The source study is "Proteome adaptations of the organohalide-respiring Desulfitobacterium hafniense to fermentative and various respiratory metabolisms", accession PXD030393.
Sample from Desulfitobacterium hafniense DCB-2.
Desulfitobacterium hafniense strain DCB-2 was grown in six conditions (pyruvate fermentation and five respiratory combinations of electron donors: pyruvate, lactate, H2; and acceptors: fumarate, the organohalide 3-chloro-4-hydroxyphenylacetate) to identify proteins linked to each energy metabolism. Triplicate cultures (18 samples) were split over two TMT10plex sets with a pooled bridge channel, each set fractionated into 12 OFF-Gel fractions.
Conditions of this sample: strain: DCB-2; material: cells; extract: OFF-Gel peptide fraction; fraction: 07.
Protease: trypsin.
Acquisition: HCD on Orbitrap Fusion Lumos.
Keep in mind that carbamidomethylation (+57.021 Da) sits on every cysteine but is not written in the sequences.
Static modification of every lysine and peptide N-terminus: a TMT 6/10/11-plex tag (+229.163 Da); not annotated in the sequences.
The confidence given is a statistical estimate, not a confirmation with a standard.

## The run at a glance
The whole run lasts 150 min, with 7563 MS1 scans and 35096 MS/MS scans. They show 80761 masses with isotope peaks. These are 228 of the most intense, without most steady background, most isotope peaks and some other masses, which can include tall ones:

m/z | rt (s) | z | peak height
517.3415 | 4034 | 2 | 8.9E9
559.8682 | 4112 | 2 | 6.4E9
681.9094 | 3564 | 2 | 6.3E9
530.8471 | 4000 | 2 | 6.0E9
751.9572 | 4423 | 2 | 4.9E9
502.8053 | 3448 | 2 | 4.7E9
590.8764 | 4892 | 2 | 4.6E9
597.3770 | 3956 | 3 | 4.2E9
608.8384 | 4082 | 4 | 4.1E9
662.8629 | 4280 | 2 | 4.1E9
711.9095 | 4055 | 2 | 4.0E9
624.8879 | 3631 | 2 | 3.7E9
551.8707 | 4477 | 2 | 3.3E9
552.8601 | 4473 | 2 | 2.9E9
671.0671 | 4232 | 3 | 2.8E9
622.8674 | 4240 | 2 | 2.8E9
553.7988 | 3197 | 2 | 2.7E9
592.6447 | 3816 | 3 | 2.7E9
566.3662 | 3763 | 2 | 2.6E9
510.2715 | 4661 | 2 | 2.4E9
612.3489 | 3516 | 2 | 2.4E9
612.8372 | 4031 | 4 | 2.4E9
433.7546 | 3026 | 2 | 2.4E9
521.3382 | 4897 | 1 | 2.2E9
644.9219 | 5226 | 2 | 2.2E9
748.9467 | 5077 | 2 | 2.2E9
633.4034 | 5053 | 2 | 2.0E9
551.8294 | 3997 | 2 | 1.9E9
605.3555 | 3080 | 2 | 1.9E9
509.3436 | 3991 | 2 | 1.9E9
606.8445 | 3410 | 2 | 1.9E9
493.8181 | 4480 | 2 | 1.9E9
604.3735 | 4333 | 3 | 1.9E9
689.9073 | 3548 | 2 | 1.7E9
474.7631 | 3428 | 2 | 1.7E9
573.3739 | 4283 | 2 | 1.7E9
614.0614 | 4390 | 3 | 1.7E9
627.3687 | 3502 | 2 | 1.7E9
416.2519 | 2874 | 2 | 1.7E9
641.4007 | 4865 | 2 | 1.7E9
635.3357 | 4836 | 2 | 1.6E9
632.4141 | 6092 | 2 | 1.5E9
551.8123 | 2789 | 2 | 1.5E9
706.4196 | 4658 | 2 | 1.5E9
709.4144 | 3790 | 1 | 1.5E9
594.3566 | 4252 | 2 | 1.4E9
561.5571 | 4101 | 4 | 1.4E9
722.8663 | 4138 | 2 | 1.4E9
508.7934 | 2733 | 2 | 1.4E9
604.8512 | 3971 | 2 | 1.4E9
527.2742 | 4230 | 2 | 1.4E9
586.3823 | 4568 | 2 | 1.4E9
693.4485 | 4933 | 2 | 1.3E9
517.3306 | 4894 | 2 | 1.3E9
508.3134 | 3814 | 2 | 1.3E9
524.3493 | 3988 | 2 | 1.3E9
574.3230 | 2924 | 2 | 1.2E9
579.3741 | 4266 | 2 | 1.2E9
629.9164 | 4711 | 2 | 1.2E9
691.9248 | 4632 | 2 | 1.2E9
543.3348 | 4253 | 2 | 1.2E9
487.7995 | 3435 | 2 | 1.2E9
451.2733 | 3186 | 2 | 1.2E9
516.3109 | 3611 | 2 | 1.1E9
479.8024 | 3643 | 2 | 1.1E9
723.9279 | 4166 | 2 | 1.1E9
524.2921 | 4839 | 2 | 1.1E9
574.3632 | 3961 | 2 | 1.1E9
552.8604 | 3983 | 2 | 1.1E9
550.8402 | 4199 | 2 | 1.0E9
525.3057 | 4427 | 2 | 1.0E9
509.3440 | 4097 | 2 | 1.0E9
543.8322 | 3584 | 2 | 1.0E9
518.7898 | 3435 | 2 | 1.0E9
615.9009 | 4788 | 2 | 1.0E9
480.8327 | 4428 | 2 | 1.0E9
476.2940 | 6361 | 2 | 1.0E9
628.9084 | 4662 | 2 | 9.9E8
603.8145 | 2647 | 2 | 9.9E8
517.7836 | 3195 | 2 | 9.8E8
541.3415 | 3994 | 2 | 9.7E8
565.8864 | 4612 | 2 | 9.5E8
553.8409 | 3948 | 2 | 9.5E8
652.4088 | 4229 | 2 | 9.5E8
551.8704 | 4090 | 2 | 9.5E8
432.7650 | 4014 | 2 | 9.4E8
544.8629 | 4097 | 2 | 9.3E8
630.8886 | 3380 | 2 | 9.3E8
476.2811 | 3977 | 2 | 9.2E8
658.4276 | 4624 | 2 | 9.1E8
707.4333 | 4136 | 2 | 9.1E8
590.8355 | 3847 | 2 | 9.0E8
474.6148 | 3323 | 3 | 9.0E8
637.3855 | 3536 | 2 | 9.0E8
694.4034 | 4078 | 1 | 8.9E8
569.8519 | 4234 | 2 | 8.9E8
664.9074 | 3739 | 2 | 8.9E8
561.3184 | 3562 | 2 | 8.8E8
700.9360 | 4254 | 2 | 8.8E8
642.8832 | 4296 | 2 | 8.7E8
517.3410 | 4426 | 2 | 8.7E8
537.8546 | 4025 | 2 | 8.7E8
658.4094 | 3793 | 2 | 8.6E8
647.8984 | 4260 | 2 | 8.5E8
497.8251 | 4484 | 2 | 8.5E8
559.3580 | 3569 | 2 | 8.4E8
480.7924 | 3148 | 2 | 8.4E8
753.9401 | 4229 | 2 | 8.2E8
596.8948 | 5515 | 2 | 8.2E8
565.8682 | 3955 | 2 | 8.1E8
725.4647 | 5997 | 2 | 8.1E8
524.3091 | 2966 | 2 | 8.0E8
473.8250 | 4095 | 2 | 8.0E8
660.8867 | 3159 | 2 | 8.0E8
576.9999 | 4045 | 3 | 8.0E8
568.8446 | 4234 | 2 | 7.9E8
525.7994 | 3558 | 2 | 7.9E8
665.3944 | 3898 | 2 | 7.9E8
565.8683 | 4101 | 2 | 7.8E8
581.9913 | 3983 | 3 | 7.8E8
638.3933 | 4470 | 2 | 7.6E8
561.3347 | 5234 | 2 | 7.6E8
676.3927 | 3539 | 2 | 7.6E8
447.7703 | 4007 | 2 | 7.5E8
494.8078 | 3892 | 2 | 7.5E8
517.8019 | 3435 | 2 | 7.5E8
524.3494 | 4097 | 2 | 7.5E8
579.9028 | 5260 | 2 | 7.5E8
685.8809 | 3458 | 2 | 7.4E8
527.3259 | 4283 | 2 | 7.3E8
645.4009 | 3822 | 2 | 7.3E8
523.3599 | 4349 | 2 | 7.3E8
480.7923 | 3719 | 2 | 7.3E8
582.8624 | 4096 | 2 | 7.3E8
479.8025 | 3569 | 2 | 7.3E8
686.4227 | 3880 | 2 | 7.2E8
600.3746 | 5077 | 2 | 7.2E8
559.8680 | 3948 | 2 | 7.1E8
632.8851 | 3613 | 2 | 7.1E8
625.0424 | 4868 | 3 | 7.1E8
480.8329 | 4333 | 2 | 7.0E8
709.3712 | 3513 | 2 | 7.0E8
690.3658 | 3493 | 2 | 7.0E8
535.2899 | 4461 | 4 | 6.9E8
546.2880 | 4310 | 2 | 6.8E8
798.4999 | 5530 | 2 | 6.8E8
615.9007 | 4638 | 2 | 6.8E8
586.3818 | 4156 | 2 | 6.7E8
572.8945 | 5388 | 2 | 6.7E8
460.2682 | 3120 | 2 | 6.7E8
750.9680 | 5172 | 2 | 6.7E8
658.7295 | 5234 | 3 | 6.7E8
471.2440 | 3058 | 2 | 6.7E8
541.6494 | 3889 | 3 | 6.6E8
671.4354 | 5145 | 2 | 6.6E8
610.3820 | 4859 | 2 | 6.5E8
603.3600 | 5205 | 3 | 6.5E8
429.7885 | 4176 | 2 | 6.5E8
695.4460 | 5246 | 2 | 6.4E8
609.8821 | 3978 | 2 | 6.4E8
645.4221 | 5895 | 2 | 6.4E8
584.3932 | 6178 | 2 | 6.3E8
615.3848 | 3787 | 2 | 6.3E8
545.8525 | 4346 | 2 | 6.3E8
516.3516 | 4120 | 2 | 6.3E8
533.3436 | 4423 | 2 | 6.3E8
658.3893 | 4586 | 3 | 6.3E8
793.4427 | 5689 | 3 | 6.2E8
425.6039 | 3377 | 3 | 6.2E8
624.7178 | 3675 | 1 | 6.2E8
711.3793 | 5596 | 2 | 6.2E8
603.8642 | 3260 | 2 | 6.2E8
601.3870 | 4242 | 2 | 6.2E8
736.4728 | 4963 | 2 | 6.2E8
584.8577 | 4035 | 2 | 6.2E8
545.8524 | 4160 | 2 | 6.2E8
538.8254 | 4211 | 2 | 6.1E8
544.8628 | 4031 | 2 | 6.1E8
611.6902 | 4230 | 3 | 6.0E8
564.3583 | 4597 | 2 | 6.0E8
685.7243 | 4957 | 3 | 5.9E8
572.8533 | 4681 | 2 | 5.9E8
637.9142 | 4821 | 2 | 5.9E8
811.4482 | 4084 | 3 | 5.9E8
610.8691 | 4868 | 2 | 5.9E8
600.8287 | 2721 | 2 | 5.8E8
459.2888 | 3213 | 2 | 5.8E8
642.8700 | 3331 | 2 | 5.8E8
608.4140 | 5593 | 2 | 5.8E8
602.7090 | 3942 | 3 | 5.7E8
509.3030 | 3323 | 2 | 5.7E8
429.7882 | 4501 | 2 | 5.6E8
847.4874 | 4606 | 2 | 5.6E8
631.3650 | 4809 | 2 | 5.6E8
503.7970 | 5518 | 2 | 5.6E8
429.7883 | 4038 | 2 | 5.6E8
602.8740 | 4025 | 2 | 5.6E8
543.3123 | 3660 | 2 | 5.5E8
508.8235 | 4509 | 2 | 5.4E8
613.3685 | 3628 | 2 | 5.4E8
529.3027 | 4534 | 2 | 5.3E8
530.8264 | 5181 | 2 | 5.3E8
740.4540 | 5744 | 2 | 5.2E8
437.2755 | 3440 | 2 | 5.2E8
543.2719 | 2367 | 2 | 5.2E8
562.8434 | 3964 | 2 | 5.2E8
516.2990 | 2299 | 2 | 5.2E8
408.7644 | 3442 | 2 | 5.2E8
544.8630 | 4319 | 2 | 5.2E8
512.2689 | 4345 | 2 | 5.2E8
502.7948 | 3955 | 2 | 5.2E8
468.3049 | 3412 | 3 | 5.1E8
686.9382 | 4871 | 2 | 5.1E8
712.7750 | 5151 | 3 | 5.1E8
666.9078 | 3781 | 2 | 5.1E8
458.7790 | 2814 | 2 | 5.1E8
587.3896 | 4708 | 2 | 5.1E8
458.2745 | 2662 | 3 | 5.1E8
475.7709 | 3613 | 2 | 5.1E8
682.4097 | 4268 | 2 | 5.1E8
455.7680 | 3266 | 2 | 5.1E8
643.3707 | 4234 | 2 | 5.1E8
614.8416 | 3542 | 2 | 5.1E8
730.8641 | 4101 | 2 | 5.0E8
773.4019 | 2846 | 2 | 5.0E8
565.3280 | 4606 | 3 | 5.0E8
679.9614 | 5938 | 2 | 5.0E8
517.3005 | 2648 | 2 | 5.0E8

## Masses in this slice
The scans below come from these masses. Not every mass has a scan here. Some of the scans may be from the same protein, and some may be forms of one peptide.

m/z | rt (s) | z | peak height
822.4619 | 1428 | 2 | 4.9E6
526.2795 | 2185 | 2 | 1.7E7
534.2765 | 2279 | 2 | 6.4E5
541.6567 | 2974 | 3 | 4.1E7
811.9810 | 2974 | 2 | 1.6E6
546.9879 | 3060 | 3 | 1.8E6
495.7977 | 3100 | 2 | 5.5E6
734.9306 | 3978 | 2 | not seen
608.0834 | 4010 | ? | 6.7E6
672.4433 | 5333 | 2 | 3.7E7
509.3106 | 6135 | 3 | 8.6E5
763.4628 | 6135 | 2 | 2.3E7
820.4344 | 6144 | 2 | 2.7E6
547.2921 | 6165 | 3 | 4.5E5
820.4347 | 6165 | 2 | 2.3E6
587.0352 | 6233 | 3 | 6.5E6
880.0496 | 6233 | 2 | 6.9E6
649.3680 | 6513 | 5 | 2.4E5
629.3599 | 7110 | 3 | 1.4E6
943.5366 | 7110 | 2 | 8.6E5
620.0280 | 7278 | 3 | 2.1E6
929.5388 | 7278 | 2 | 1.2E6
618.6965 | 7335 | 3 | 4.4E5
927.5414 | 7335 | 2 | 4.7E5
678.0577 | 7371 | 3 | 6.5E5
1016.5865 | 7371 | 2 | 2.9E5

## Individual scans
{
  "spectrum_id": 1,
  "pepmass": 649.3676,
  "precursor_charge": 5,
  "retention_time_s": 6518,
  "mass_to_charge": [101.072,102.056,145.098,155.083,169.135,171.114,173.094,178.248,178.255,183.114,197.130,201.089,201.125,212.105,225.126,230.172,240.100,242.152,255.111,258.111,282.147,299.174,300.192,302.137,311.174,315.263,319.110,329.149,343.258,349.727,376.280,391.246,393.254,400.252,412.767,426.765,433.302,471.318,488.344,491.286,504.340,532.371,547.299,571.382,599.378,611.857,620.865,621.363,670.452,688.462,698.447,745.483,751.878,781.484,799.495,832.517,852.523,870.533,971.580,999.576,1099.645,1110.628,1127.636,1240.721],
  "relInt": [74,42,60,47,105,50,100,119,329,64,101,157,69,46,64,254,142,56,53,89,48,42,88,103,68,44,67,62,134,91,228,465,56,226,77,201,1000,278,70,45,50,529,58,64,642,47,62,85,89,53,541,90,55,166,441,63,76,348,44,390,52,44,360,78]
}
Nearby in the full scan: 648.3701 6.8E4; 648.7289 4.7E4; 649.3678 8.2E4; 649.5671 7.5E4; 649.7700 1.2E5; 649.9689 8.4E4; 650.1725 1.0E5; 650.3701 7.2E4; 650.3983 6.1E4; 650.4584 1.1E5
Fragment ions: 376.280 is y1 +K | 433.302 is y2 +G | 532.371 is y3 +V | 688.462 is y5 +GV | 745.483 is y6 +G | 832.517 is y7 +S | 343.258 is b1 +L | 471.318 is b2 +Q | 599.378 is b3 +Q | 698.447 is b4 +V | 799.495 is b5 +T | 870.533 is b6 +A | 999.576 is b7 +E | 1127.636 is b8 +Q | 1240.721 is b9 +L | 781.484 is b5-H2O | 852.523 is b6-H2O | 315.263 is a1 | 571.382 is a3 | 670.452 is a4 | 971.580 is a7 | 1099.645 is a8 | 145.098 is TA-CO internal | 155.083 is TA-H2O internal | 169.135 is PV-CO internal | 171.114 is LG internal | 173.094 is TA internal | 183.114 is VT-H2O internal | 197.130 is PV internal | 201.089 is AE internal | 201.125 is VT internal | 212.105 is NP internal | 240.100 is EQ-H2O internal | 242.152 is QL internal | 258.111 is EQ internal | 299.174 is QLG internal | 302.137 is TAE internal | 311.174 is NPV internal | 319.110 is GM(+15.99)N internal | 329.149 is AEQ internal | 101.072 is immonium Q | 102.056 is immonium E | 230.172 is whole tag
Call: LQQVTAEQLGM(+15.99)NPVLTVAANSSGGVVGK
Conf.: almost certain, 99%
Also possible: n/a
From: L-lactate permease (Dhaf_3406, B8FPJ2)

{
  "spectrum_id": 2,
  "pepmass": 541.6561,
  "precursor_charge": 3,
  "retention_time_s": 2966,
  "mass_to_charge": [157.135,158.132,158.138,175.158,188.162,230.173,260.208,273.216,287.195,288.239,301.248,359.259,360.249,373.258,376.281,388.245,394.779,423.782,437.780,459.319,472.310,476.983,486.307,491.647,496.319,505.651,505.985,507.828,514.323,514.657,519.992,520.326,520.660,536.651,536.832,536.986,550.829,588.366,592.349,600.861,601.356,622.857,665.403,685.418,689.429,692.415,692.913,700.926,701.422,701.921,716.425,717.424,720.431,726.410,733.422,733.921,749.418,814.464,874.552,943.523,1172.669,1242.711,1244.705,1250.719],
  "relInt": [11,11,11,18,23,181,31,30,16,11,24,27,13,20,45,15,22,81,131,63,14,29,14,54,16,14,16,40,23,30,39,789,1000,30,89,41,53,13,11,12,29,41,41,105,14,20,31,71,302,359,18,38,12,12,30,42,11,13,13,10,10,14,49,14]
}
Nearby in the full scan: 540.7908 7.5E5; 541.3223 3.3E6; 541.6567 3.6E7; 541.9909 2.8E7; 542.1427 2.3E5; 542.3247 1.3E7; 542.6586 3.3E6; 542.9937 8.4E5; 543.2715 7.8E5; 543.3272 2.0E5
Fragment ions: 376.281 is y1 +K | 749.418 is y4 +PEM(+15.99) | 287.195 is b1 +G | 388.245 is b2 +T | 373.258 is b3^2 +K | 874.552 is b4 +E | 437.780 is b4^2 | 486.307 is b5^2 +P | 550.829 is b6^2 +E | 459.319 is y2-CH4SO | 588.366 is y3-CH4SO | 685.418 is y4-CH4SO | 814.464 is y5-CH4SO | 360.249 is a2 | 520.326 is precursor-CH4SO^3 | 230.173 is whole tag | 520.660 is precursor-CH4SO^3 isotope
Call: GTKEPEM(+15.99)K
Conf.: highly likely, 90%
Also possible: n/a
From: L-lactate permease (Dhaf_3406, B8FPJ2)

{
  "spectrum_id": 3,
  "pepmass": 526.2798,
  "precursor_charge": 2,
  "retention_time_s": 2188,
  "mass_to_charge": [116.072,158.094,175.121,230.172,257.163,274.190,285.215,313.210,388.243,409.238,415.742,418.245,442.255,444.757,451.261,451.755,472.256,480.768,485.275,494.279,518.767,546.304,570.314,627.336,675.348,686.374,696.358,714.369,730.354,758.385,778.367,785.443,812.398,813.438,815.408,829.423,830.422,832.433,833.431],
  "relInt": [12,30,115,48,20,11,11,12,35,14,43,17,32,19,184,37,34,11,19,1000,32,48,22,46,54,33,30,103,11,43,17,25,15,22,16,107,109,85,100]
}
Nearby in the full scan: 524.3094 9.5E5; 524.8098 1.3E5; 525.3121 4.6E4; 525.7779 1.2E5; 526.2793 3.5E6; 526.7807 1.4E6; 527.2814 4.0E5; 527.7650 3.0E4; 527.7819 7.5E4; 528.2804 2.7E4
Fragment ions: 175.121 is y1 +R | 274.190 is y2 +V | 418.245 is y4 +GS | 546.304 is y5 +Q | 675.348 is y6 +E | 778.367 is b5 | 158.094 is y1-NH3 | 257.163 is y2-NH3 | 442.255 is b2-CH4SO | 570.314 is b3-CH4SO | 627.336 is b4-CH4SO | 714.369 is b5-CH4SO | 813.438 is b6-CH4SO | 494.279 is precursor-CH4SO^2 | 230.172 is whole tag
Call: M(+15.99)EQGSVR
Conf.: highly likely, 90%
Also possible: n/a
From: Aspartyl/glutamyl-tRNA(Asn/Gln) amidotransferase subunit B (gatB, B8FP47)

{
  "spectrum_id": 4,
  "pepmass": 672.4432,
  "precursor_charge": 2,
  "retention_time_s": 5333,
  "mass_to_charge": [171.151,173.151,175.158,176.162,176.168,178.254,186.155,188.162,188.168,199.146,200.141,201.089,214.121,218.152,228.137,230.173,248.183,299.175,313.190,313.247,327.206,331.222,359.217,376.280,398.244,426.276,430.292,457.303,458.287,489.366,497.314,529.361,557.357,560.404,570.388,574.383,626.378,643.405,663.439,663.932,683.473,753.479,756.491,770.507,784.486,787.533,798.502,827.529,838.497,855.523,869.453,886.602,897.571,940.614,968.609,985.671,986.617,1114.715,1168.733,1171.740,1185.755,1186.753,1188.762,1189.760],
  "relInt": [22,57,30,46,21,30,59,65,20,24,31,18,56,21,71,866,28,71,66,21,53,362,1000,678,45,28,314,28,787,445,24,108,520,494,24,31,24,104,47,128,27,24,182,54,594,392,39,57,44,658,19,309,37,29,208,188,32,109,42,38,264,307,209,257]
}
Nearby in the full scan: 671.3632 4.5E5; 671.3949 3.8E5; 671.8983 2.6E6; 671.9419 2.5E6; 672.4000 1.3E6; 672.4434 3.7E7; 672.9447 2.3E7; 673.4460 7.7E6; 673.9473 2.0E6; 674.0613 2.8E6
Fragment ions: 376.280 is y1 +K | 489.366 is y2 +I | 560.404 is y3 +A | 787.533 is y5 +NL | 886.602 is y6 +V | 985.671 is y7 +V | 359.217 is b1 +E | 458.287 is b2 +V | 557.357 is b3 +V | 784.486 is b5 +NL | 855.523 is b6 +A | 968.609 is b7 +I | 770.507 is y5-NH3 | 838.497 is b6-NH3 | 331.222 is a1 | 430.292 is a2 | 529.361 is a3 | 756.491 is a5 | 827.529 is a6 | 940.614 is a7 | 663.439 is precursor-H2O^2 | 663.932 is precursor-NH3^2 | 171.151 is VV-CO internal | 199.146 is VV internal | 200.141 is NL-CO internal | 214.121 is VN internal | 228.137 is NL internal | 299.175 is NLA internal | 313.190 is VVN internal | 327.206 is VNL internal | 398.244 is VNLA internal | 426.276 is VVNL internal | 230.173 is whole tag
Call: EVVNLAIK
Conf.: almost certain, 99%
Also possible: n/a
From: Aspartyl/glutamyl-tRNA(Asn/Gln) amidotransferase subunit B (gatB, B8FP47)

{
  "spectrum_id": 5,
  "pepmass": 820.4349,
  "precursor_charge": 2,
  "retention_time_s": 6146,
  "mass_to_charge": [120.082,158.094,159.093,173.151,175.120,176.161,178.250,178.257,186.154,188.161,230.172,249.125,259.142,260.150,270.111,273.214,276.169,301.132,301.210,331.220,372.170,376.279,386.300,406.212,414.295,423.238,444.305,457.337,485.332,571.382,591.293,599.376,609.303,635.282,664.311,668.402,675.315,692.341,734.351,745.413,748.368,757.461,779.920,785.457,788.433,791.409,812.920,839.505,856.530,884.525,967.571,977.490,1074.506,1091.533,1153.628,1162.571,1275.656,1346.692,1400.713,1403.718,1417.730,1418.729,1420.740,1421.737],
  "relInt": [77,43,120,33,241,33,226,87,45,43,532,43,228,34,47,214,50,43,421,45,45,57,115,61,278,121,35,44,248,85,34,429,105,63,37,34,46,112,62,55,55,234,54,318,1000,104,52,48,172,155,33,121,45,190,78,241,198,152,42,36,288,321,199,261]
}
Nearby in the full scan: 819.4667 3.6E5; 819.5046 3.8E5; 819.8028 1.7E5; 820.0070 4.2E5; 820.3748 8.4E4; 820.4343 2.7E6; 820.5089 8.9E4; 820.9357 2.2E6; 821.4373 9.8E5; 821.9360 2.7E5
Fragment ions: 175.120 is y1 +R | 276.169 is y2 +T | 423.238 is y3 +F | 609.303 is y5 +GE | 301.210 is b1 +A | 414.295 is b2 +L | 485.332 is b3 +A | 599.376 is b4 +N | 785.457 is b5 +W | 884.525 is b6 +V | 158.094 is y1-NH3 | 259.142 is y2-NH3 | 406.212 is y3-NH3 | 591.293 is y5-H2O | 692.341 is y6-CH4SO | 791.409 is y7-CH4SO | 977.490 is y8-CH4SO | 1091.533 is y9-CH4SO | 1162.571 is y10-CH4SO | 1275.656 is y11-CH4SO | 1153.628 is b9-CH4SO | 1346.692 is b10-H2O | 273.214 is a1 | 386.300 is a2 | 457.337 is a3 | 571.382 is a4 | 757.461 is a5 | 856.530 is a6 | 788.433 is precursor-CH4SO^2 | 372.170 is ANW internal | 120.082 is immonium F | 159.093 is immonium W | 230.172 is whole tag
Call: ALANWVM(+15.99)GEFTR
Conf.: almost certain, 99%
Also possible: n/a
From: Aspartyl/glutamyl-tRNA(Asn/Gln) amidotransferase subunit B (gatB, B8FP47)

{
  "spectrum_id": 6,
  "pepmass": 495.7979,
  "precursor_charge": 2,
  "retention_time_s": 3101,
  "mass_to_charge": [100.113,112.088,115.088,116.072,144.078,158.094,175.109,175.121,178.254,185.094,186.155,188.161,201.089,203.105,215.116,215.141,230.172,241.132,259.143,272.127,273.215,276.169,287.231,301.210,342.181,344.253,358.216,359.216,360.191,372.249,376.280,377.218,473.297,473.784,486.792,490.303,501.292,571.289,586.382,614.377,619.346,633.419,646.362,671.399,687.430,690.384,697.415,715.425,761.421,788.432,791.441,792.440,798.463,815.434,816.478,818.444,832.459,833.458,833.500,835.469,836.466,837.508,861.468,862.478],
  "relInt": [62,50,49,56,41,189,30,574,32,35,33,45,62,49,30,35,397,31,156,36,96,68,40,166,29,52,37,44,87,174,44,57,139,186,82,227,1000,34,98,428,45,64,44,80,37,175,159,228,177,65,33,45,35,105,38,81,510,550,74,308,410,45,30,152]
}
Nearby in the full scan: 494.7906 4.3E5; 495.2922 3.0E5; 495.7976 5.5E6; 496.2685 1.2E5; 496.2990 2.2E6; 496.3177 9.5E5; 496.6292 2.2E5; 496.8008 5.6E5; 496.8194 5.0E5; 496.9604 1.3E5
Fragment ions: 175.121 is y1 +R | 276.169 is y2 +T | 377.218 is y3 +T | 490.303 is y4 +I | 619.346 is y5 +E | 690.384 is y6 +A | 301.210 is b1 +A | 372.249 is b2 +A | 501.292 is b3 +E | 614.377 is b4 +I | 715.425 is b5 +T | 816.478 is b6 +T | 158.094 is y1-NH3 | 259.143 is y2-NH3 | 360.191 is y3-NH3 | 697.415 is b5-H2O | 798.463 is b6-H2O | 273.215 is a1 | 344.253 is a2 | 473.297 is a3 | 586.382 is a4 | 687.430 is a5 | 486.792 is precursor-H2O^2 | 175.109 is TT-CO internal | 185.094 is TT-H2O internal | 201.089 is AE internal | 203.105 is TT internal | 215.141 is IT internal | 112.088 is immonium R-NH3 | 230.172 is whole tag
Call: AAEITTR
Conf.: almost certain, 99%
Also possible: n/a
From: Glutamate 5-kinase (proB, Q24XR7)

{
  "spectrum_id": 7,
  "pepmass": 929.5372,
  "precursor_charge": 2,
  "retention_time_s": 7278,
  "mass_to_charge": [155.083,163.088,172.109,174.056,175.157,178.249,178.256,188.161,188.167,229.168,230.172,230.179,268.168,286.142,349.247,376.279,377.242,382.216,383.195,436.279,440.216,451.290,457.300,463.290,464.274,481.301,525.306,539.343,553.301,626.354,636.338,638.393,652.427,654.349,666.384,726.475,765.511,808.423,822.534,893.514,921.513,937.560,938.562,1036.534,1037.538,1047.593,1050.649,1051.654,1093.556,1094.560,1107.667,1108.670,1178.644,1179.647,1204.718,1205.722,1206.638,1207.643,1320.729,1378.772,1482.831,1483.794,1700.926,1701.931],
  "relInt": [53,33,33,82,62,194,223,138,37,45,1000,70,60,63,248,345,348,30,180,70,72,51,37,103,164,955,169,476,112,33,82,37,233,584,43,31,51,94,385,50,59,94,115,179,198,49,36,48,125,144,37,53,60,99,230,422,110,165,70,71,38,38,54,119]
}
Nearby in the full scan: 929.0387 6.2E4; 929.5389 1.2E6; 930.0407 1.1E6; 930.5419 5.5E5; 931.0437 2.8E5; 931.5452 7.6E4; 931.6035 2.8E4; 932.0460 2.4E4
Fragment ions: 376.279 is y1 +K | 539.343 is y2 +Y | 652.427 is y3 +I | 765.511 is y4 +L | 822.534 is y5 +G | 937.560 is y6 +D | 1050.649 is y7 +L | 1107.667 is y8 +G | 1204.718 is y9 +P | 377.242 is b1 +F | 464.274 is b2 +S | 654.349 is b3 +W(+3.99) | 808.423 is b5 +PG | 921.513 is b6 +L | 1036.534 is b7 +D | 1093.556 is b8 +G | 1206.638 is b9 +L | 636.338 is b3-H2O | 349.247 is a1 | 436.279 is a2 | 626.354 is a3 | 893.514 is a6 | 1178.644 is a9 | 155.083 is PG internal | 268.168 is PGL internal | 286.142 is GLD internal | 383.195 is PGLD internal | 440.216 is PGLDG internal | 553.301 is PGLDGL internal | 230.172 is whole tag | 1037.538 is b7 isotope | 1051.654 is y7 isotope | 1094.560 is b8 isotope
Call: FSW(+3.99)PGLDGLIYK
Conf.: highly likely, 90%
Also possible: n/a
From: L-lactate permease (Dhaf_3406, B8FPJ2)

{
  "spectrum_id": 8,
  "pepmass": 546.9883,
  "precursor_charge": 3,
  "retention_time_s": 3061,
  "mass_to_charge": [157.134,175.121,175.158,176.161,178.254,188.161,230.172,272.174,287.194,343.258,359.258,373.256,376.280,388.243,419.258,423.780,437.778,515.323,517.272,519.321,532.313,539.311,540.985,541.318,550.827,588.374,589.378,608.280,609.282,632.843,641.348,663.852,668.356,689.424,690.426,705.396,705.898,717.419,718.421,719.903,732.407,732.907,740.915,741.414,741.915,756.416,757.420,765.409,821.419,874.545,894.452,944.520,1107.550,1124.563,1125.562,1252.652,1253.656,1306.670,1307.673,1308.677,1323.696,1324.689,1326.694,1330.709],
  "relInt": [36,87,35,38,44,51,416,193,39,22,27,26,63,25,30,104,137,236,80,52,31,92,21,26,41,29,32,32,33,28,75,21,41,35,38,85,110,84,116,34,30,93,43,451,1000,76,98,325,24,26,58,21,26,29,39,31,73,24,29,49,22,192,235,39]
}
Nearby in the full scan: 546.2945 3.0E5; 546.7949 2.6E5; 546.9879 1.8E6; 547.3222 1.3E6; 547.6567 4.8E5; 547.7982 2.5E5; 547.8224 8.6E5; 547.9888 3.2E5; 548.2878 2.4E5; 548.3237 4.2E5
Relative to scan 2, the neutral mass is about 16.00 Da heavier. Recurring here: that scan's b1, b2, b3^2, b4, b4^2, b6^2 and y1. Moved by the same mass: scan 2's y4 to 765.409.
Fragment ions: 376.280 is y1 +K | 539.311 is y2 +M(+31.99) | 668.356 is y3 +E | 765.409 is y4 +P | 894.452 is y5 +E | 287.194 is b1 +G | 388.243 is b2 +T | 373.256 is b3^2 +K | 874.545 is b4 +E | 437.778 is b4^2 | 550.827 is b6^2 +PE | 540.985 is precursor-H2O^3 | 541.318 is precursor-NH3^3 | 230.172 is whole tag
Call: GTKEPEM(+31.99)K
Conf.: highly likely, 90%
Also possible: n/a
From: L-lactate permease (Dhaf_3406, B8FPJ2)

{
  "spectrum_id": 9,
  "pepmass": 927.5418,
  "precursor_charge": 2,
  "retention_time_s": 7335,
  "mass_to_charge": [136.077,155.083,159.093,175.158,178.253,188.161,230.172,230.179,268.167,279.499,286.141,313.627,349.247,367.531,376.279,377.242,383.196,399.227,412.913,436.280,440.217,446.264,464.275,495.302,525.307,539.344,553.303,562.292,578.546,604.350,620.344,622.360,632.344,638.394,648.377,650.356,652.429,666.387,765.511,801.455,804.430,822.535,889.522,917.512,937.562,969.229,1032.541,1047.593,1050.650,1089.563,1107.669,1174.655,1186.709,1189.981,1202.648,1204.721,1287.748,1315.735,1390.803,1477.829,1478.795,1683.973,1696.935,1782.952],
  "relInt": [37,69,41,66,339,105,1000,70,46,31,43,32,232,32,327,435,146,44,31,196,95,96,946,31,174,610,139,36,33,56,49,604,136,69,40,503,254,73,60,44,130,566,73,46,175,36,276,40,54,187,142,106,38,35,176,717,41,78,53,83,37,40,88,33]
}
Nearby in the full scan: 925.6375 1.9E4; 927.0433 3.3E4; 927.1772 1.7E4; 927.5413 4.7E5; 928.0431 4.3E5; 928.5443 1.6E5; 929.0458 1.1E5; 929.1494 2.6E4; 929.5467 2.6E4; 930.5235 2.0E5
Relative to scan 7, this peptide measures about 3.99 Da lighter. Recurring here: scan 7's y2, y3, y4, y5, y6, y7, y8 and y9. Shifted by that mass: scan 7's b3 to 650.356, b5 to 804.430, b6 to 917.512, b7 to 1032.541, b8 to 1089.563.
Fragment ions: 376.279 is y1 +K | 539.344 is y2 +Y | 652.429 is y3 +I | 765.511 is y4 +L | 822.535 is y5 +G | 937.562 is y6 +D | 1050.650 is y7 +L | 1107.669 is y8 +G | 1204.721 is y9 +P | 1390.803 is y10 +W | 1477.829 is y11 +S | 377.242 is b1 +F | 464.275 is b2 +S | 650.356 is b3 +W | 804.430 is b5 +PG | 917.512 is b6 +L | 1032.541 is b7 +D | 1089.563 is b8 +G | 1202.648 is b9 +L | 1315.735 is b10 +I | 1478.795 is b11 +Y | 1186.709 is y9-H2O | 446.264 is b2-H2O | 632.344 is b3-H2O | 349.247 is a1 | 436.280 is a2 | 622.360 is a3 | 889.522 is a6 | 1174.655 is a9 | 155.083 is PG internal | 268.167 is PGL internal | 286.141 is GLD internal | 383.196 is PGLD internal | 399.227 is LDGL internal | 440.217 is PGLDG internal | 553.303 is PGLDGL internal | 136.077 is immonium Y | 159.093 is immonium W | 230.172 is whole tag
Call: FSWPGLDGLIYK
Conf.: almost certain, 99%
Also possible: n/a
From: L-lactate permease (Dhaf_3406, B8FPJ2)

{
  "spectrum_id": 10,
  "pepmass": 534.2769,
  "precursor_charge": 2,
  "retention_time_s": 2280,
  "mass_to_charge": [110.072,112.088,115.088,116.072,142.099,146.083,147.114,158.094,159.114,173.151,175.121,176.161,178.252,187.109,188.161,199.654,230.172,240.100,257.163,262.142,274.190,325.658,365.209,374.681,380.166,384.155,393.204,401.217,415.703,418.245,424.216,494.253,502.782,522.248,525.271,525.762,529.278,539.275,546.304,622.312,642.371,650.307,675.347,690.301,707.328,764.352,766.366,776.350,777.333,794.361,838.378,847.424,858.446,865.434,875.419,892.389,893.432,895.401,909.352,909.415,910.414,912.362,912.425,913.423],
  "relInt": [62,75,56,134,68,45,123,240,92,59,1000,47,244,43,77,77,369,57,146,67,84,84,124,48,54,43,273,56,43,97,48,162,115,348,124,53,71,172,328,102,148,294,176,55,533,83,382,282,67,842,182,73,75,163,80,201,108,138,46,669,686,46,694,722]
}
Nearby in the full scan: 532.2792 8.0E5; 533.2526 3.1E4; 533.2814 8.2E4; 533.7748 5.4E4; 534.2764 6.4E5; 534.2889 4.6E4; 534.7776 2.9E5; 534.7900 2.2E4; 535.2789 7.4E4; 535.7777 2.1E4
Relative to scan 3, this peptide measures about 15.99 Da heavier. Recurring here: that scan's y1, y2, y4, y5 and y6. Shifted by that mass: that scan's b5 to 794.361.
Fragment ions: 175.121 is y1 +R | 274.190 is y2 +V | 418.245 is y4 +GS | 546.304 is y5 +Q | 675.347 is y6 +E | 393.204 is b1 +M(+31.99) | 522.248 is b2 +E | 650.307 is b3 +Q | 707.328 is b4 +G | 794.361 is b5 +S | 893.432 is b6 +V | 158.094 is y1-NH3 | 257.163 is y2-NH3 | 401.217 is y4-NH3 | 529.278 is y5-NH3 | 690.301 is b4-NH3 | 776.350 is b5-H2O | 777.333 is b5-NH3 | 875.419 is b6-H2O | 365.209 is a1 | 494.253 is a2 | 622.312 is a3 | 766.366 is a5 | 865.434 is a6 | 525.271 is precursor-H2O^2 | 525.762 is precursor-NH3^2 | 159.114 is SV-CO internal | 187.109 is SV internal | 112.088 is immonium R-NH3 | 230.172 is whole tag
Call: M(+31.99)EQGSVR
Conf.: highly likely, 90%
Also possible: n/a
From: Aspartyl/glutamyl-tRNA(Asn/Gln) amidotransferase subunit B (gatB, B8FP47)

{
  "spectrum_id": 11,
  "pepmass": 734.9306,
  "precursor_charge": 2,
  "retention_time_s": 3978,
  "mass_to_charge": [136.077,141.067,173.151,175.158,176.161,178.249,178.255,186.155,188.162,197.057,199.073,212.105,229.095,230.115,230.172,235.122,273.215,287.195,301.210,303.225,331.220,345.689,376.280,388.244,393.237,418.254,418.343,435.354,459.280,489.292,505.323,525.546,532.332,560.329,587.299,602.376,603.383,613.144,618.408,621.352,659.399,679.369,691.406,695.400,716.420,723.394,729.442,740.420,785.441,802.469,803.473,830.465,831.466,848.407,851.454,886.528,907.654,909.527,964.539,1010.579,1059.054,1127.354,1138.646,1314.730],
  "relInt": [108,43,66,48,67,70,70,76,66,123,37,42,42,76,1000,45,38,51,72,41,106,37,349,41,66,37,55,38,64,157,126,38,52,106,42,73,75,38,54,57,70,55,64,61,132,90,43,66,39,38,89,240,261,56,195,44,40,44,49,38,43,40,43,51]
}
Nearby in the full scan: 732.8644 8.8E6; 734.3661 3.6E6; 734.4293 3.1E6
Fragment ions: 376.280 is y1 +K | 505.323 is y2 +E | 618.408 is y3 +I | 909.527 is y5 +YQ | 1010.579 is y6 +T | 1138.646 is y7 +Q | 331.220 is b1 +T | 459.280 is b2 +Q | 560.329 is b3 +T | 723.394 is b4 +Y | 851.454 is b5 +Q | 964.539 is b6 +I | 729.442 is y4-NH3 | 303.225 is a1 | 532.332 is a3 | 695.400 is a4 | 136.077 is immonium Y | 230.172 is whole tag
Call: TQTYQIEK
Conf.: almost certain, 99%
Also possible: n/a
From: Phosphatidylserine decarboxylase proenzyme (psd, B8FQ96)

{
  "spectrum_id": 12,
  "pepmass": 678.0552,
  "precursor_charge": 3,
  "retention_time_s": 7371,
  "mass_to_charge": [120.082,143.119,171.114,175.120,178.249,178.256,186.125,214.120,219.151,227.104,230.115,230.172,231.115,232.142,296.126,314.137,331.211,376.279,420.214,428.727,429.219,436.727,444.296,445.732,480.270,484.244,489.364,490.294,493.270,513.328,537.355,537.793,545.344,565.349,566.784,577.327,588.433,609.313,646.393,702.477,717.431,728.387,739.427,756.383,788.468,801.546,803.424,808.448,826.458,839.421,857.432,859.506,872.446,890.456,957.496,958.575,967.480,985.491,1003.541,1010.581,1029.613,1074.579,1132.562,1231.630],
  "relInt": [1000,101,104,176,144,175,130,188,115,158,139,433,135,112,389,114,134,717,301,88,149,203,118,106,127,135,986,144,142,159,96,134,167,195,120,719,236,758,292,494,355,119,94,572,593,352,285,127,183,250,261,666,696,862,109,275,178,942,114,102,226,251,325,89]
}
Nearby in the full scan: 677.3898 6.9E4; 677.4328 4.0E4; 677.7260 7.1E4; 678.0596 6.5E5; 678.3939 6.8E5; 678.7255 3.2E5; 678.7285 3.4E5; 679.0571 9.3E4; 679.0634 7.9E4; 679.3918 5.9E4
Fragment ions: 175.120 is y1 +R | 232.142 is y2 +G | 331.211 is y3 +V | 444.296 is y4 +L | 545.344 is y5 +T | 646.393 is y6 +T | 717.431 is y7 +A | 788.468 is y8 +A | 859.506 is y9 +A | 958.575 is y10 +V | 1029.613 is y11 +A | 490.294 is b2 +M(+15.99)I | 577.327 is b3 +S | 803.424 is b5 +PQ(+0.98) | 890.456 is b6 +S | 1003.541 is b7 +I | 1074.579 is b8 +A | 513.328 is b3-CH4SO | 739.427 is b5-CH4SO | 826.458 is b6-CH4SO | 872.446 is b6-H2O | 1010.581 is b8-CH4SO | 214.120 is AAA internal | 296.126 is SPQ(+0.98)-H2O internal | 314.137 is SPQ(+0.98) internal | 230.172 is whole tag
Call: M(+15.99)ISPQ(+0.98)SIAVAAATTLVGR
Conf.: almost certain, 98%
Also possible: n/a
From: L-lactate permease (Dhaf_3406, B8FPJ2)

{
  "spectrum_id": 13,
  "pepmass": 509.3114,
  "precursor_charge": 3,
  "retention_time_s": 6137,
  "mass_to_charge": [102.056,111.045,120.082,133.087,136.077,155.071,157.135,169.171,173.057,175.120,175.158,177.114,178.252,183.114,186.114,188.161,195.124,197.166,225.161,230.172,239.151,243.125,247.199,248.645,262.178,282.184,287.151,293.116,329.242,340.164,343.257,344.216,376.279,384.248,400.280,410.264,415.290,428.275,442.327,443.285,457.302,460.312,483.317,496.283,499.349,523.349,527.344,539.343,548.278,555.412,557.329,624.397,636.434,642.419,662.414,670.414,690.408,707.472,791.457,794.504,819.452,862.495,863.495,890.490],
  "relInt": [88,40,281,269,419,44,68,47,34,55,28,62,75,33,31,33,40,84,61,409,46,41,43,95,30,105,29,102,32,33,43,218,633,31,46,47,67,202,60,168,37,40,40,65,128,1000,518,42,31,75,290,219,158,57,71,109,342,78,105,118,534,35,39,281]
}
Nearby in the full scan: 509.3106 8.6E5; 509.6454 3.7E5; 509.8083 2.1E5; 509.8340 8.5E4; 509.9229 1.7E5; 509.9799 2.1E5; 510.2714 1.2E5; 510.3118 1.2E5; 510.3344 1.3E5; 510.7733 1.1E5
Fragment ions: 376.279 is y1 +K | 523.349 is y2 +F | 262.178 is y2^2 | 636.434 is y3 +I | 707.472 is y4 +A | 428.275 is b2 +PT | 527.344 is b3 +V | 690.408 is b4 +Y | 819.452 is b5 +E | 890.490 is b6 +A | 410.264 is b2-H2O | 400.280 is a2 | 499.349 is a3 | 662.414 is a4 | 791.457 is a5 | 862.495 is a6 | 293.116 is YE internal | 102.056 is immonium E | 120.082 is immonium F | 136.077 is immonium Y | 230.172 is whole tag
Call: PTVYEAIFK
Conf.: almost certain, 99%
Also possible: n/a
From: L-lactate permease (Dhaf_3406, B8FPJ2)

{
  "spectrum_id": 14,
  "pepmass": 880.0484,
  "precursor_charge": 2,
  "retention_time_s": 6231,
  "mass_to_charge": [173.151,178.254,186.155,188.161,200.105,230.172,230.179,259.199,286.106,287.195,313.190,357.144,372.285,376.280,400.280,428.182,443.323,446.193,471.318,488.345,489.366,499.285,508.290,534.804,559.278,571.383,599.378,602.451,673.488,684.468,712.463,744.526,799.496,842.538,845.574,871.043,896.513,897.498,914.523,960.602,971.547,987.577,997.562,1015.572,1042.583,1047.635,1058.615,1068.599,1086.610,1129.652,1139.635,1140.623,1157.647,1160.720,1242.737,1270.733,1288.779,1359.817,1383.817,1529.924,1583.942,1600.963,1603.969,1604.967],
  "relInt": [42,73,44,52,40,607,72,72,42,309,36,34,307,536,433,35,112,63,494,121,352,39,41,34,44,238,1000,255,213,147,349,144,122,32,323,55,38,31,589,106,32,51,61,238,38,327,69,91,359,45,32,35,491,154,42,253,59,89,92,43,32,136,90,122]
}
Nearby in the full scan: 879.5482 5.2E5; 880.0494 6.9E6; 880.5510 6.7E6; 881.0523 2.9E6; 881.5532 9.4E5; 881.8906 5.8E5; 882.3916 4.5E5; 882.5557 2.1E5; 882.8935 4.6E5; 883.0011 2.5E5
Fragment ions: 376.280 is y1 +K | 489.366 is y2 +L | 602.451 is y3 +L | 673.488 is y4 +A | 744.526 is y5 +A | 845.574 is y6 +T | 960.602 is y7 +D | 1047.635 is y8 +S | 1160.720 is y9 +I | 1288.779 is y10 +Q | 1359.817 is y11 +A | 287.195 is b1 +G | 400.280 is b2 +L | 471.318 is b3 +A | 599.378 is b4 +Q | 712.463 is b5 +I | 799.496 is b6 +S | 914.523 is b7 +D | 1015.572 is b8 +T | 1086.610 is b9 +A | 1157.647 is b10 +A | 1270.733 is b11 +L | 1383.817 is b12 +L | 896.513 is b7-H2O | 897.498 is b7-NH3 | 997.562 is b8-H2O | 1068.599 is b9-H2O | 1139.635 is b10-H2O | 1140.623 is b10-NH3 | 259.199 is a1 | 372.285 is a2 | 443.323 is a3 | 571.383 is a4 | 684.468 is a5 | 987.577 is a8 | 1058.615 is a9 | 1129.652 is a10 | 1242.737 is a11 | 871.043 is precursor-H2O^2 | 200.105 is AQ internal | 313.190 is LAQ internal | 230.172 is whole tag
Call: GLAQISDTAALLK
Conf.: almost certain, 99%
Also possible: n/a
From: Aspartyl/glutamyl-tRNA(Asn/Gln) amidotransferase subunit B (gatB, B8FP47)

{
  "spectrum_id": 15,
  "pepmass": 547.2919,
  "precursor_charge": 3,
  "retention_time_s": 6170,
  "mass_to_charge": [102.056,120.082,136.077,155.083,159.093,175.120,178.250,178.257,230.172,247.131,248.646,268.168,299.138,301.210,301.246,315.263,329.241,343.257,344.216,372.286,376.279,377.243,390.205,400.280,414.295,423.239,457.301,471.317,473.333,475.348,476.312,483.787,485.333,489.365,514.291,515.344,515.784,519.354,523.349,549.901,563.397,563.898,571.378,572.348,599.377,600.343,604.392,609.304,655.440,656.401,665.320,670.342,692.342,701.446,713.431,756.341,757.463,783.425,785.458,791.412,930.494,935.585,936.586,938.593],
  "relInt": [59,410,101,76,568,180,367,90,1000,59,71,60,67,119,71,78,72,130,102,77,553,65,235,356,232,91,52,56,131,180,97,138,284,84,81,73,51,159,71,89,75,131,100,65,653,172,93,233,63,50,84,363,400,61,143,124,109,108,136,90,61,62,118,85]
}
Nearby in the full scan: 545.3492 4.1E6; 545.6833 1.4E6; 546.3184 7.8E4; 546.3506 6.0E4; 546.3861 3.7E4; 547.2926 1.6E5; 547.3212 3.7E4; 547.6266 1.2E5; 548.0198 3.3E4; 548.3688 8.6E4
The same neutral mass as scan 5, in a different charge state and at about the same time. The peaks in common include that scan's b1, b2, b3, b4, b5, y1, y3 and y5.
Fragment ions: 175.120 is y1 +R | 423.239 is y3 +FT | 609.304 is y5 +GE | 756.341 is y6 +M(+15.99) | 301.210 is b1 +A | 414.295 is b2 +L | 485.333 is b3 +A | 599.377 is b4 +N | 785.458 is b5 +W | 692.342 is y6-CH4SO | 791.412 is y7-CH4SO | 571.378 is a4 | 757.463 is a5 | 102.056 is immonium E | 120.082 is immonium F | 159.093 is immonium W | 230.172 is whole tag
Call: ALANWVM(+15.99)GEFTR
Conf.: almost certain, 99%
Also possible: n/a
From: Aspartyl/glutamyl-tRNA(Asn/Gln) amidotransferase subunit B (gatB, B8FP47)

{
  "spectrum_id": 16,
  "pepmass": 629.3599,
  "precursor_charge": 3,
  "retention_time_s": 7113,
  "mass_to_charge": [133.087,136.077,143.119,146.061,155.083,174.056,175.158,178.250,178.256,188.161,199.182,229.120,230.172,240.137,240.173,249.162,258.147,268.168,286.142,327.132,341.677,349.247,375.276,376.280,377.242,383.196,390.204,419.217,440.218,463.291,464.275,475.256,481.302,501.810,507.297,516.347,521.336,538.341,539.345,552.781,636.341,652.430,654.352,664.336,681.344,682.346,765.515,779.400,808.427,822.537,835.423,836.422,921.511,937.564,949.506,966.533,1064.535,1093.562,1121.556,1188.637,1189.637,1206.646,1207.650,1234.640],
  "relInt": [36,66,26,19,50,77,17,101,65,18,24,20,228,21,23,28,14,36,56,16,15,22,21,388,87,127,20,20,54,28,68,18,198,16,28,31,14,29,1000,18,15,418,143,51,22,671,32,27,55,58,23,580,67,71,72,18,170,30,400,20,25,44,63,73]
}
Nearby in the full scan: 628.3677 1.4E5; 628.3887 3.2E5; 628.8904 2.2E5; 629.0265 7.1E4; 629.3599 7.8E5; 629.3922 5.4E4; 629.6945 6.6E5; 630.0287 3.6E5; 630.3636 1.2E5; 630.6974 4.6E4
Against scan 9, this peptide measures about 31.99 Da heavier. Shared peaks include scan 9's b1, b2, y1, y2, y3, y4, y5 and y6. Moved by the same mass: that scan's b3 to 682.346, b5 to 836.422, b6 to 949.506, b7 to 1064.535, b8 to 1121.556.
Fragment ions: 376.280 is y1 +K | 539.345 is y2 +Y | 652.430 is y3 +I | 765.515 is y4 +L | 822.537 is y5 +G | 937.564 is y6 +D | 377.242 is b1 +F | 464.275 is b2 +S | 682.346 is b3 +W(+31.99) | 779.400 is b4 +P | 836.422 is b5 +G | 949.506 is b6 +L | 1064.535 is b7 +D | 1121.556 is b8 +G | 1234.640 is b9 +L | 521.336 is y2-H2O | 664.336 is b3-H2O | 349.247 is a1 | 654.352 is a3 | 808.427 is a5 | 921.511 is a6 | 1093.562 is a8 | 1206.646 is a9 | 155.083 is PG internal | 229.120 is LD internal | 268.168 is PGL internal | 286.142 is GLD internal | 383.196 is PGLD internal | 440.218 is PGLDG internal | 136.077 is immonium Y | 230.172 is whole tag | 1207.650 is a9 isotope
Call: FSW(+31.99)PGLDGLIYK
Conf.: highly likely, 90%
Also possible: n/a
From: L-lactate permease (Dhaf_3406, B8FPJ2)

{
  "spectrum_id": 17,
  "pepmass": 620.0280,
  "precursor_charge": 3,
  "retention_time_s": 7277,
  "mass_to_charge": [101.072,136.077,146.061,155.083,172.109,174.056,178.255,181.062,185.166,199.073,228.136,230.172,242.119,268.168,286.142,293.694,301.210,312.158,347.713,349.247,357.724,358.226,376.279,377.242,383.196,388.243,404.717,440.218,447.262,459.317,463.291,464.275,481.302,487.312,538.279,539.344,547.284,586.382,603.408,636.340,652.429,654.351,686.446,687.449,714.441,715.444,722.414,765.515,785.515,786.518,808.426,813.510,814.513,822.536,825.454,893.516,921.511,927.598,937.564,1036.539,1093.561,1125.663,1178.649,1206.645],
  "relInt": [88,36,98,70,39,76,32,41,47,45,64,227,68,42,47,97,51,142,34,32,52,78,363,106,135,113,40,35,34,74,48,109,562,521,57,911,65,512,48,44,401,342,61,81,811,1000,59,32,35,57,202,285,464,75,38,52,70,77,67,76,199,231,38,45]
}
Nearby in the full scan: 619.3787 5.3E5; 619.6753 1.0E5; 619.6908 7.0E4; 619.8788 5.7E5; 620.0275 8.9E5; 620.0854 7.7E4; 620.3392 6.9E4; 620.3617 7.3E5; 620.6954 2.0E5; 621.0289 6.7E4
Same neutral mass as scan 7, at another charge and at about the same time. Shared peaks include scan 7's b8, b9, y1, y2, y3, y4, y5 and y6.
Fragment ions: 376.279 is y1 +K | 539.344 is y2 +Y | 652.429 is y3 +I | 765.515 is y4 +L | 822.536 is y5 +G | 937.564 is y6 +D | 377.242 is b1 +F | 464.275 is b2 +S | 654.351 is b3 +W(+3.99) | 808.426 is b5 +PG | 921.511 is b6 +L | 1036.539 is b7 +D | 1093.561 is b8 +G | 1206.645 is b9 +L | 636.340 is b3-H2O | 349.247 is a1 | 893.516 is a6 | 1178.649 is a9 | 268.168 is PGL internal | 286.142 is GLD internal | 383.196 is PGLD internal | 440.218 is PGLDG internal | 447.262 is GLIY internal | 136.077 is immonium Y | 230.172 is whole tag
Call: FSW(+3.99)PGLDGLIYK
Conf.: highly likely, 90%
Also possible: n/a
From: L-lactate permease (Dhaf_3406, B8FPJ2)

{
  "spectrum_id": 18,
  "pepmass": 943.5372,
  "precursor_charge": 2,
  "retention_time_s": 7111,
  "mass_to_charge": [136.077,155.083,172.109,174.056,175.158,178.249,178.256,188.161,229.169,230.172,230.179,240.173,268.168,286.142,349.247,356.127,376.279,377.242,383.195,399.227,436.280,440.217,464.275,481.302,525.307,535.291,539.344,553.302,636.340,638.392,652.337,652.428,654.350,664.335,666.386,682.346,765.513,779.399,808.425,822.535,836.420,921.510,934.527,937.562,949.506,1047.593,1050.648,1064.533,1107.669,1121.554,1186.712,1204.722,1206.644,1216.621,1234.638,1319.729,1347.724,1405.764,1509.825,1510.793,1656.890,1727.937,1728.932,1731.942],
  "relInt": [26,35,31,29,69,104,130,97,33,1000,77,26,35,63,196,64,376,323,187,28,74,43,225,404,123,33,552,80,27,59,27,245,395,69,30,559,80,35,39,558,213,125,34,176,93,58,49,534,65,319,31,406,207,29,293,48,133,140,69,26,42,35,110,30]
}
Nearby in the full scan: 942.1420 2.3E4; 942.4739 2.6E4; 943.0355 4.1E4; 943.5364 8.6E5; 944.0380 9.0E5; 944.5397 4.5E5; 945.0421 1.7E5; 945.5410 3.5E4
The same neutral mass as scan 16, in a different charge state and at about the same time. Shared peaks include scan 16's b8, b9, y1, y2, y3, y4, y5 and y6.
Fragment ions: 376.279 is y1 +K | 539.344 is y2 +Y | 652.428 is y3 +I | 765.513 is y4 +L | 822.535 is y5 +G | 937.562 is y6 +D | 1050.648 is y7 +L | 1107.669 is y8 +G | 1204.722 is y9 +P | 1509.825 is y11 +SW(+31.99) | 377.242 is b1 +F | 464.275 is b2 +S | 682.346 is b3 +W(+31.99) | 779.399 is b4 +P | 836.420 is b5 +G | 949.506 is b6 +L | 1064.533 is b7 +D | 1121.554 is b8 +G | 1234.638 is b9 +L | 1347.724 is b10 +I | 1510.793 is b11 +Y | 1186.712 is y9-H2O | 1405.764 is y10-NH3 | 664.335 is b3-H2O | 1216.621 is b9-H2O | 349.247 is a1 | 436.280 is a2 | 654.350 is a3 | 808.425 is a5 | 921.510 is a6 | 1206.644 is a9 | 1319.729 is a10 | 934.527 is precursor-H2O^2 | 155.083 is PG internal | 268.168 is PGL internal | 286.142 is GLD internal | 383.195 is PGLD internal | 399.227 is LDGL internal | 440.217 is PGLDG internal | 553.302 is PGLDGL internal | 136.077 is immonium Y | 230.172 is whole tag
Call: FSW(+31.99)PGLDGLIYK
Conf.: highly likely, 90%
Also possible: n/a
From: L-lactate permease (Dhaf_3406, B8FPJ2)

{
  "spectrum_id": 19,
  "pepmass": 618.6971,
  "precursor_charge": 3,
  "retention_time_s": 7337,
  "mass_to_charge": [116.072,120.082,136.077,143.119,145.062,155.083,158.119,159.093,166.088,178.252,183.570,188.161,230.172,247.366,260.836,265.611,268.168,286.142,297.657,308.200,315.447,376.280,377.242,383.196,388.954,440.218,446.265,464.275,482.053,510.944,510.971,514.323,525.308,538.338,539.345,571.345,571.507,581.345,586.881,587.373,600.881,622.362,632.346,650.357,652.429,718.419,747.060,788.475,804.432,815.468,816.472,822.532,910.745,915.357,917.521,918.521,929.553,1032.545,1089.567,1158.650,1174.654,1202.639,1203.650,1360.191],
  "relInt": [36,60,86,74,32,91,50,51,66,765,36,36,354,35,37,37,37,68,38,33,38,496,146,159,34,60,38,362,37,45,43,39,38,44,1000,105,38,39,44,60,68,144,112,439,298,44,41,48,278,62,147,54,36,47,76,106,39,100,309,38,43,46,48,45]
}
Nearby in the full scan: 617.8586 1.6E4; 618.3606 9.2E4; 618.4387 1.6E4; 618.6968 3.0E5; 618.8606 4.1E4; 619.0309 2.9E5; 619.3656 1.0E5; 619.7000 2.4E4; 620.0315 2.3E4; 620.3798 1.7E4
The same neutral mass as scan 9, in a different charge state and at about the same time. The peaks in common include scan 9's b5, b6, b7, b8, y1, y2, y3 and y5.
Fragment ions: 376.280 is y1 +K | 539.345 is y2 +Y | 652.429 is y3 +I | 822.532 is y5 +GL | 377.242 is b1 +F | 464.275 is b2 +S | 650.357 is b3 +W | 804.432 is b5 +PG | 917.521 is b6 +L | 1032.545 is b7 +D | 1089.567 is b8 +G | 446.265 is b2-H2O | 632.346 is b3-H2O | 622.362 is a3 | 155.083 is PG internal | 268.168 is PGL internal | 286.142 is GLD internal | 383.196 is PGLD internal | 440.218 is PGLDG internal | 120.082 is immonium F | 136.077 is immonium Y | 159.093 is immonium W | 230.172 is whole tag
Call: FSWPGLDGLIYK
Conf.: almost certain, 99%
Also possible: n/a
From: L-lactate permease (Dhaf_3406, B8FPJ2)

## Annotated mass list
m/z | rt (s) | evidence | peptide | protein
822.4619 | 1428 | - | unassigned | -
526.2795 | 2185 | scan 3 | M(+15.99)EQGSVR | gatB
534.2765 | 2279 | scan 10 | M(+31.99)EQGSVR | gatB
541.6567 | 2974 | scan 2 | GTKEPEM(+15.99)K | L-lactate permease (B8FPJ2)
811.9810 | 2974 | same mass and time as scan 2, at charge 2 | GTKEPEM(+15.99)K | L-lactate permease (B8FPJ2)
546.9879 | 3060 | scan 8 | GTKEPEM(+31.99)K | L-lactate permease (B8FPJ2)
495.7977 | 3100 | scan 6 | AAEITTR | proB
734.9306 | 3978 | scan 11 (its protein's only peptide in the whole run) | TQTYQIEK | psd (rests on one peptide)
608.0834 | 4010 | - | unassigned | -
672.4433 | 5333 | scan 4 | EVVNLAIK | gatB
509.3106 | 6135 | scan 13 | PTVYEAIFK | L-lactate permease (B8FPJ2)
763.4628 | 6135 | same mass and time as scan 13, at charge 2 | PTVYEAIFK | L-lactate permease (B8FPJ2)
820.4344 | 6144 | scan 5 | ALANWVM(+15.99)GEFTR | gatB
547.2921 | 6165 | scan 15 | ALANWVM(+15.99)GEFTR | gatB
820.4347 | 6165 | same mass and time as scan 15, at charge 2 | ALANWVM(+15.99)GEFTR | gatB
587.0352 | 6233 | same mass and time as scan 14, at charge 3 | GLAQISDTAALLK | gatB
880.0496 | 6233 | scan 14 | GLAQISDTAALLK | gatB
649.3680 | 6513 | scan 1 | LQQVTAEQLGM(+15.99)NPVLTVAANSSGGVVGK | L-lactate permease (B8FPJ2)
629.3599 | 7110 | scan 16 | FSW(+31.99)PGLDGLIYK | L-lactate permease (B8FPJ2)
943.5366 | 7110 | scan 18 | FSW(+31.99)PGLDGLIYK | L-lactate permease (B8FPJ2)
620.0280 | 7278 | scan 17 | FSW(+3.99)PGLDGLIYK | L-lactate permease (B8FPJ2)
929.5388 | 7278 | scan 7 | FSW(+3.99)PGLDGLIYK | L-lactate permease (B8FPJ2)
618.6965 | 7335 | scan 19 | FSWPGLDGLIYK | L-lactate permease (B8FPJ2)
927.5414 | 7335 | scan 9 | FSWPGLDGLIYK | L-lactate permease (B8FPJ2)
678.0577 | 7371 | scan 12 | M(+15.99)ISPQ(+0.98)SIAVAAATTLVGR | L-lactate permease (B8FPJ2)
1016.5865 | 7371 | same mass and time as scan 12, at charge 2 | M(+15.99)ISPQ(+0.98)SIAVAAATTLVGR | L-lactate permease (B8FPJ2)

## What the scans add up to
- Scans 1, 2, 7, 8, 9, 12, 13, 16, 17, 18 and 19: 5 peptides of L-lactate permease (Dhaf_3406, B8FPJ2). These scans cover residues 282-289, 332-343, 351-359 and 464-509 of its 554 residues.
- Scans 3, 4, 5, 10, 14 and 15: 4 peptides of Aspartyl/glutamyl-tRNA(Asn/Gln) amidotransferase subunit B (gatB, B8FP47). These scans cover residues 58-65, 194-200, 348-359 and 417-429 of its 484 residues.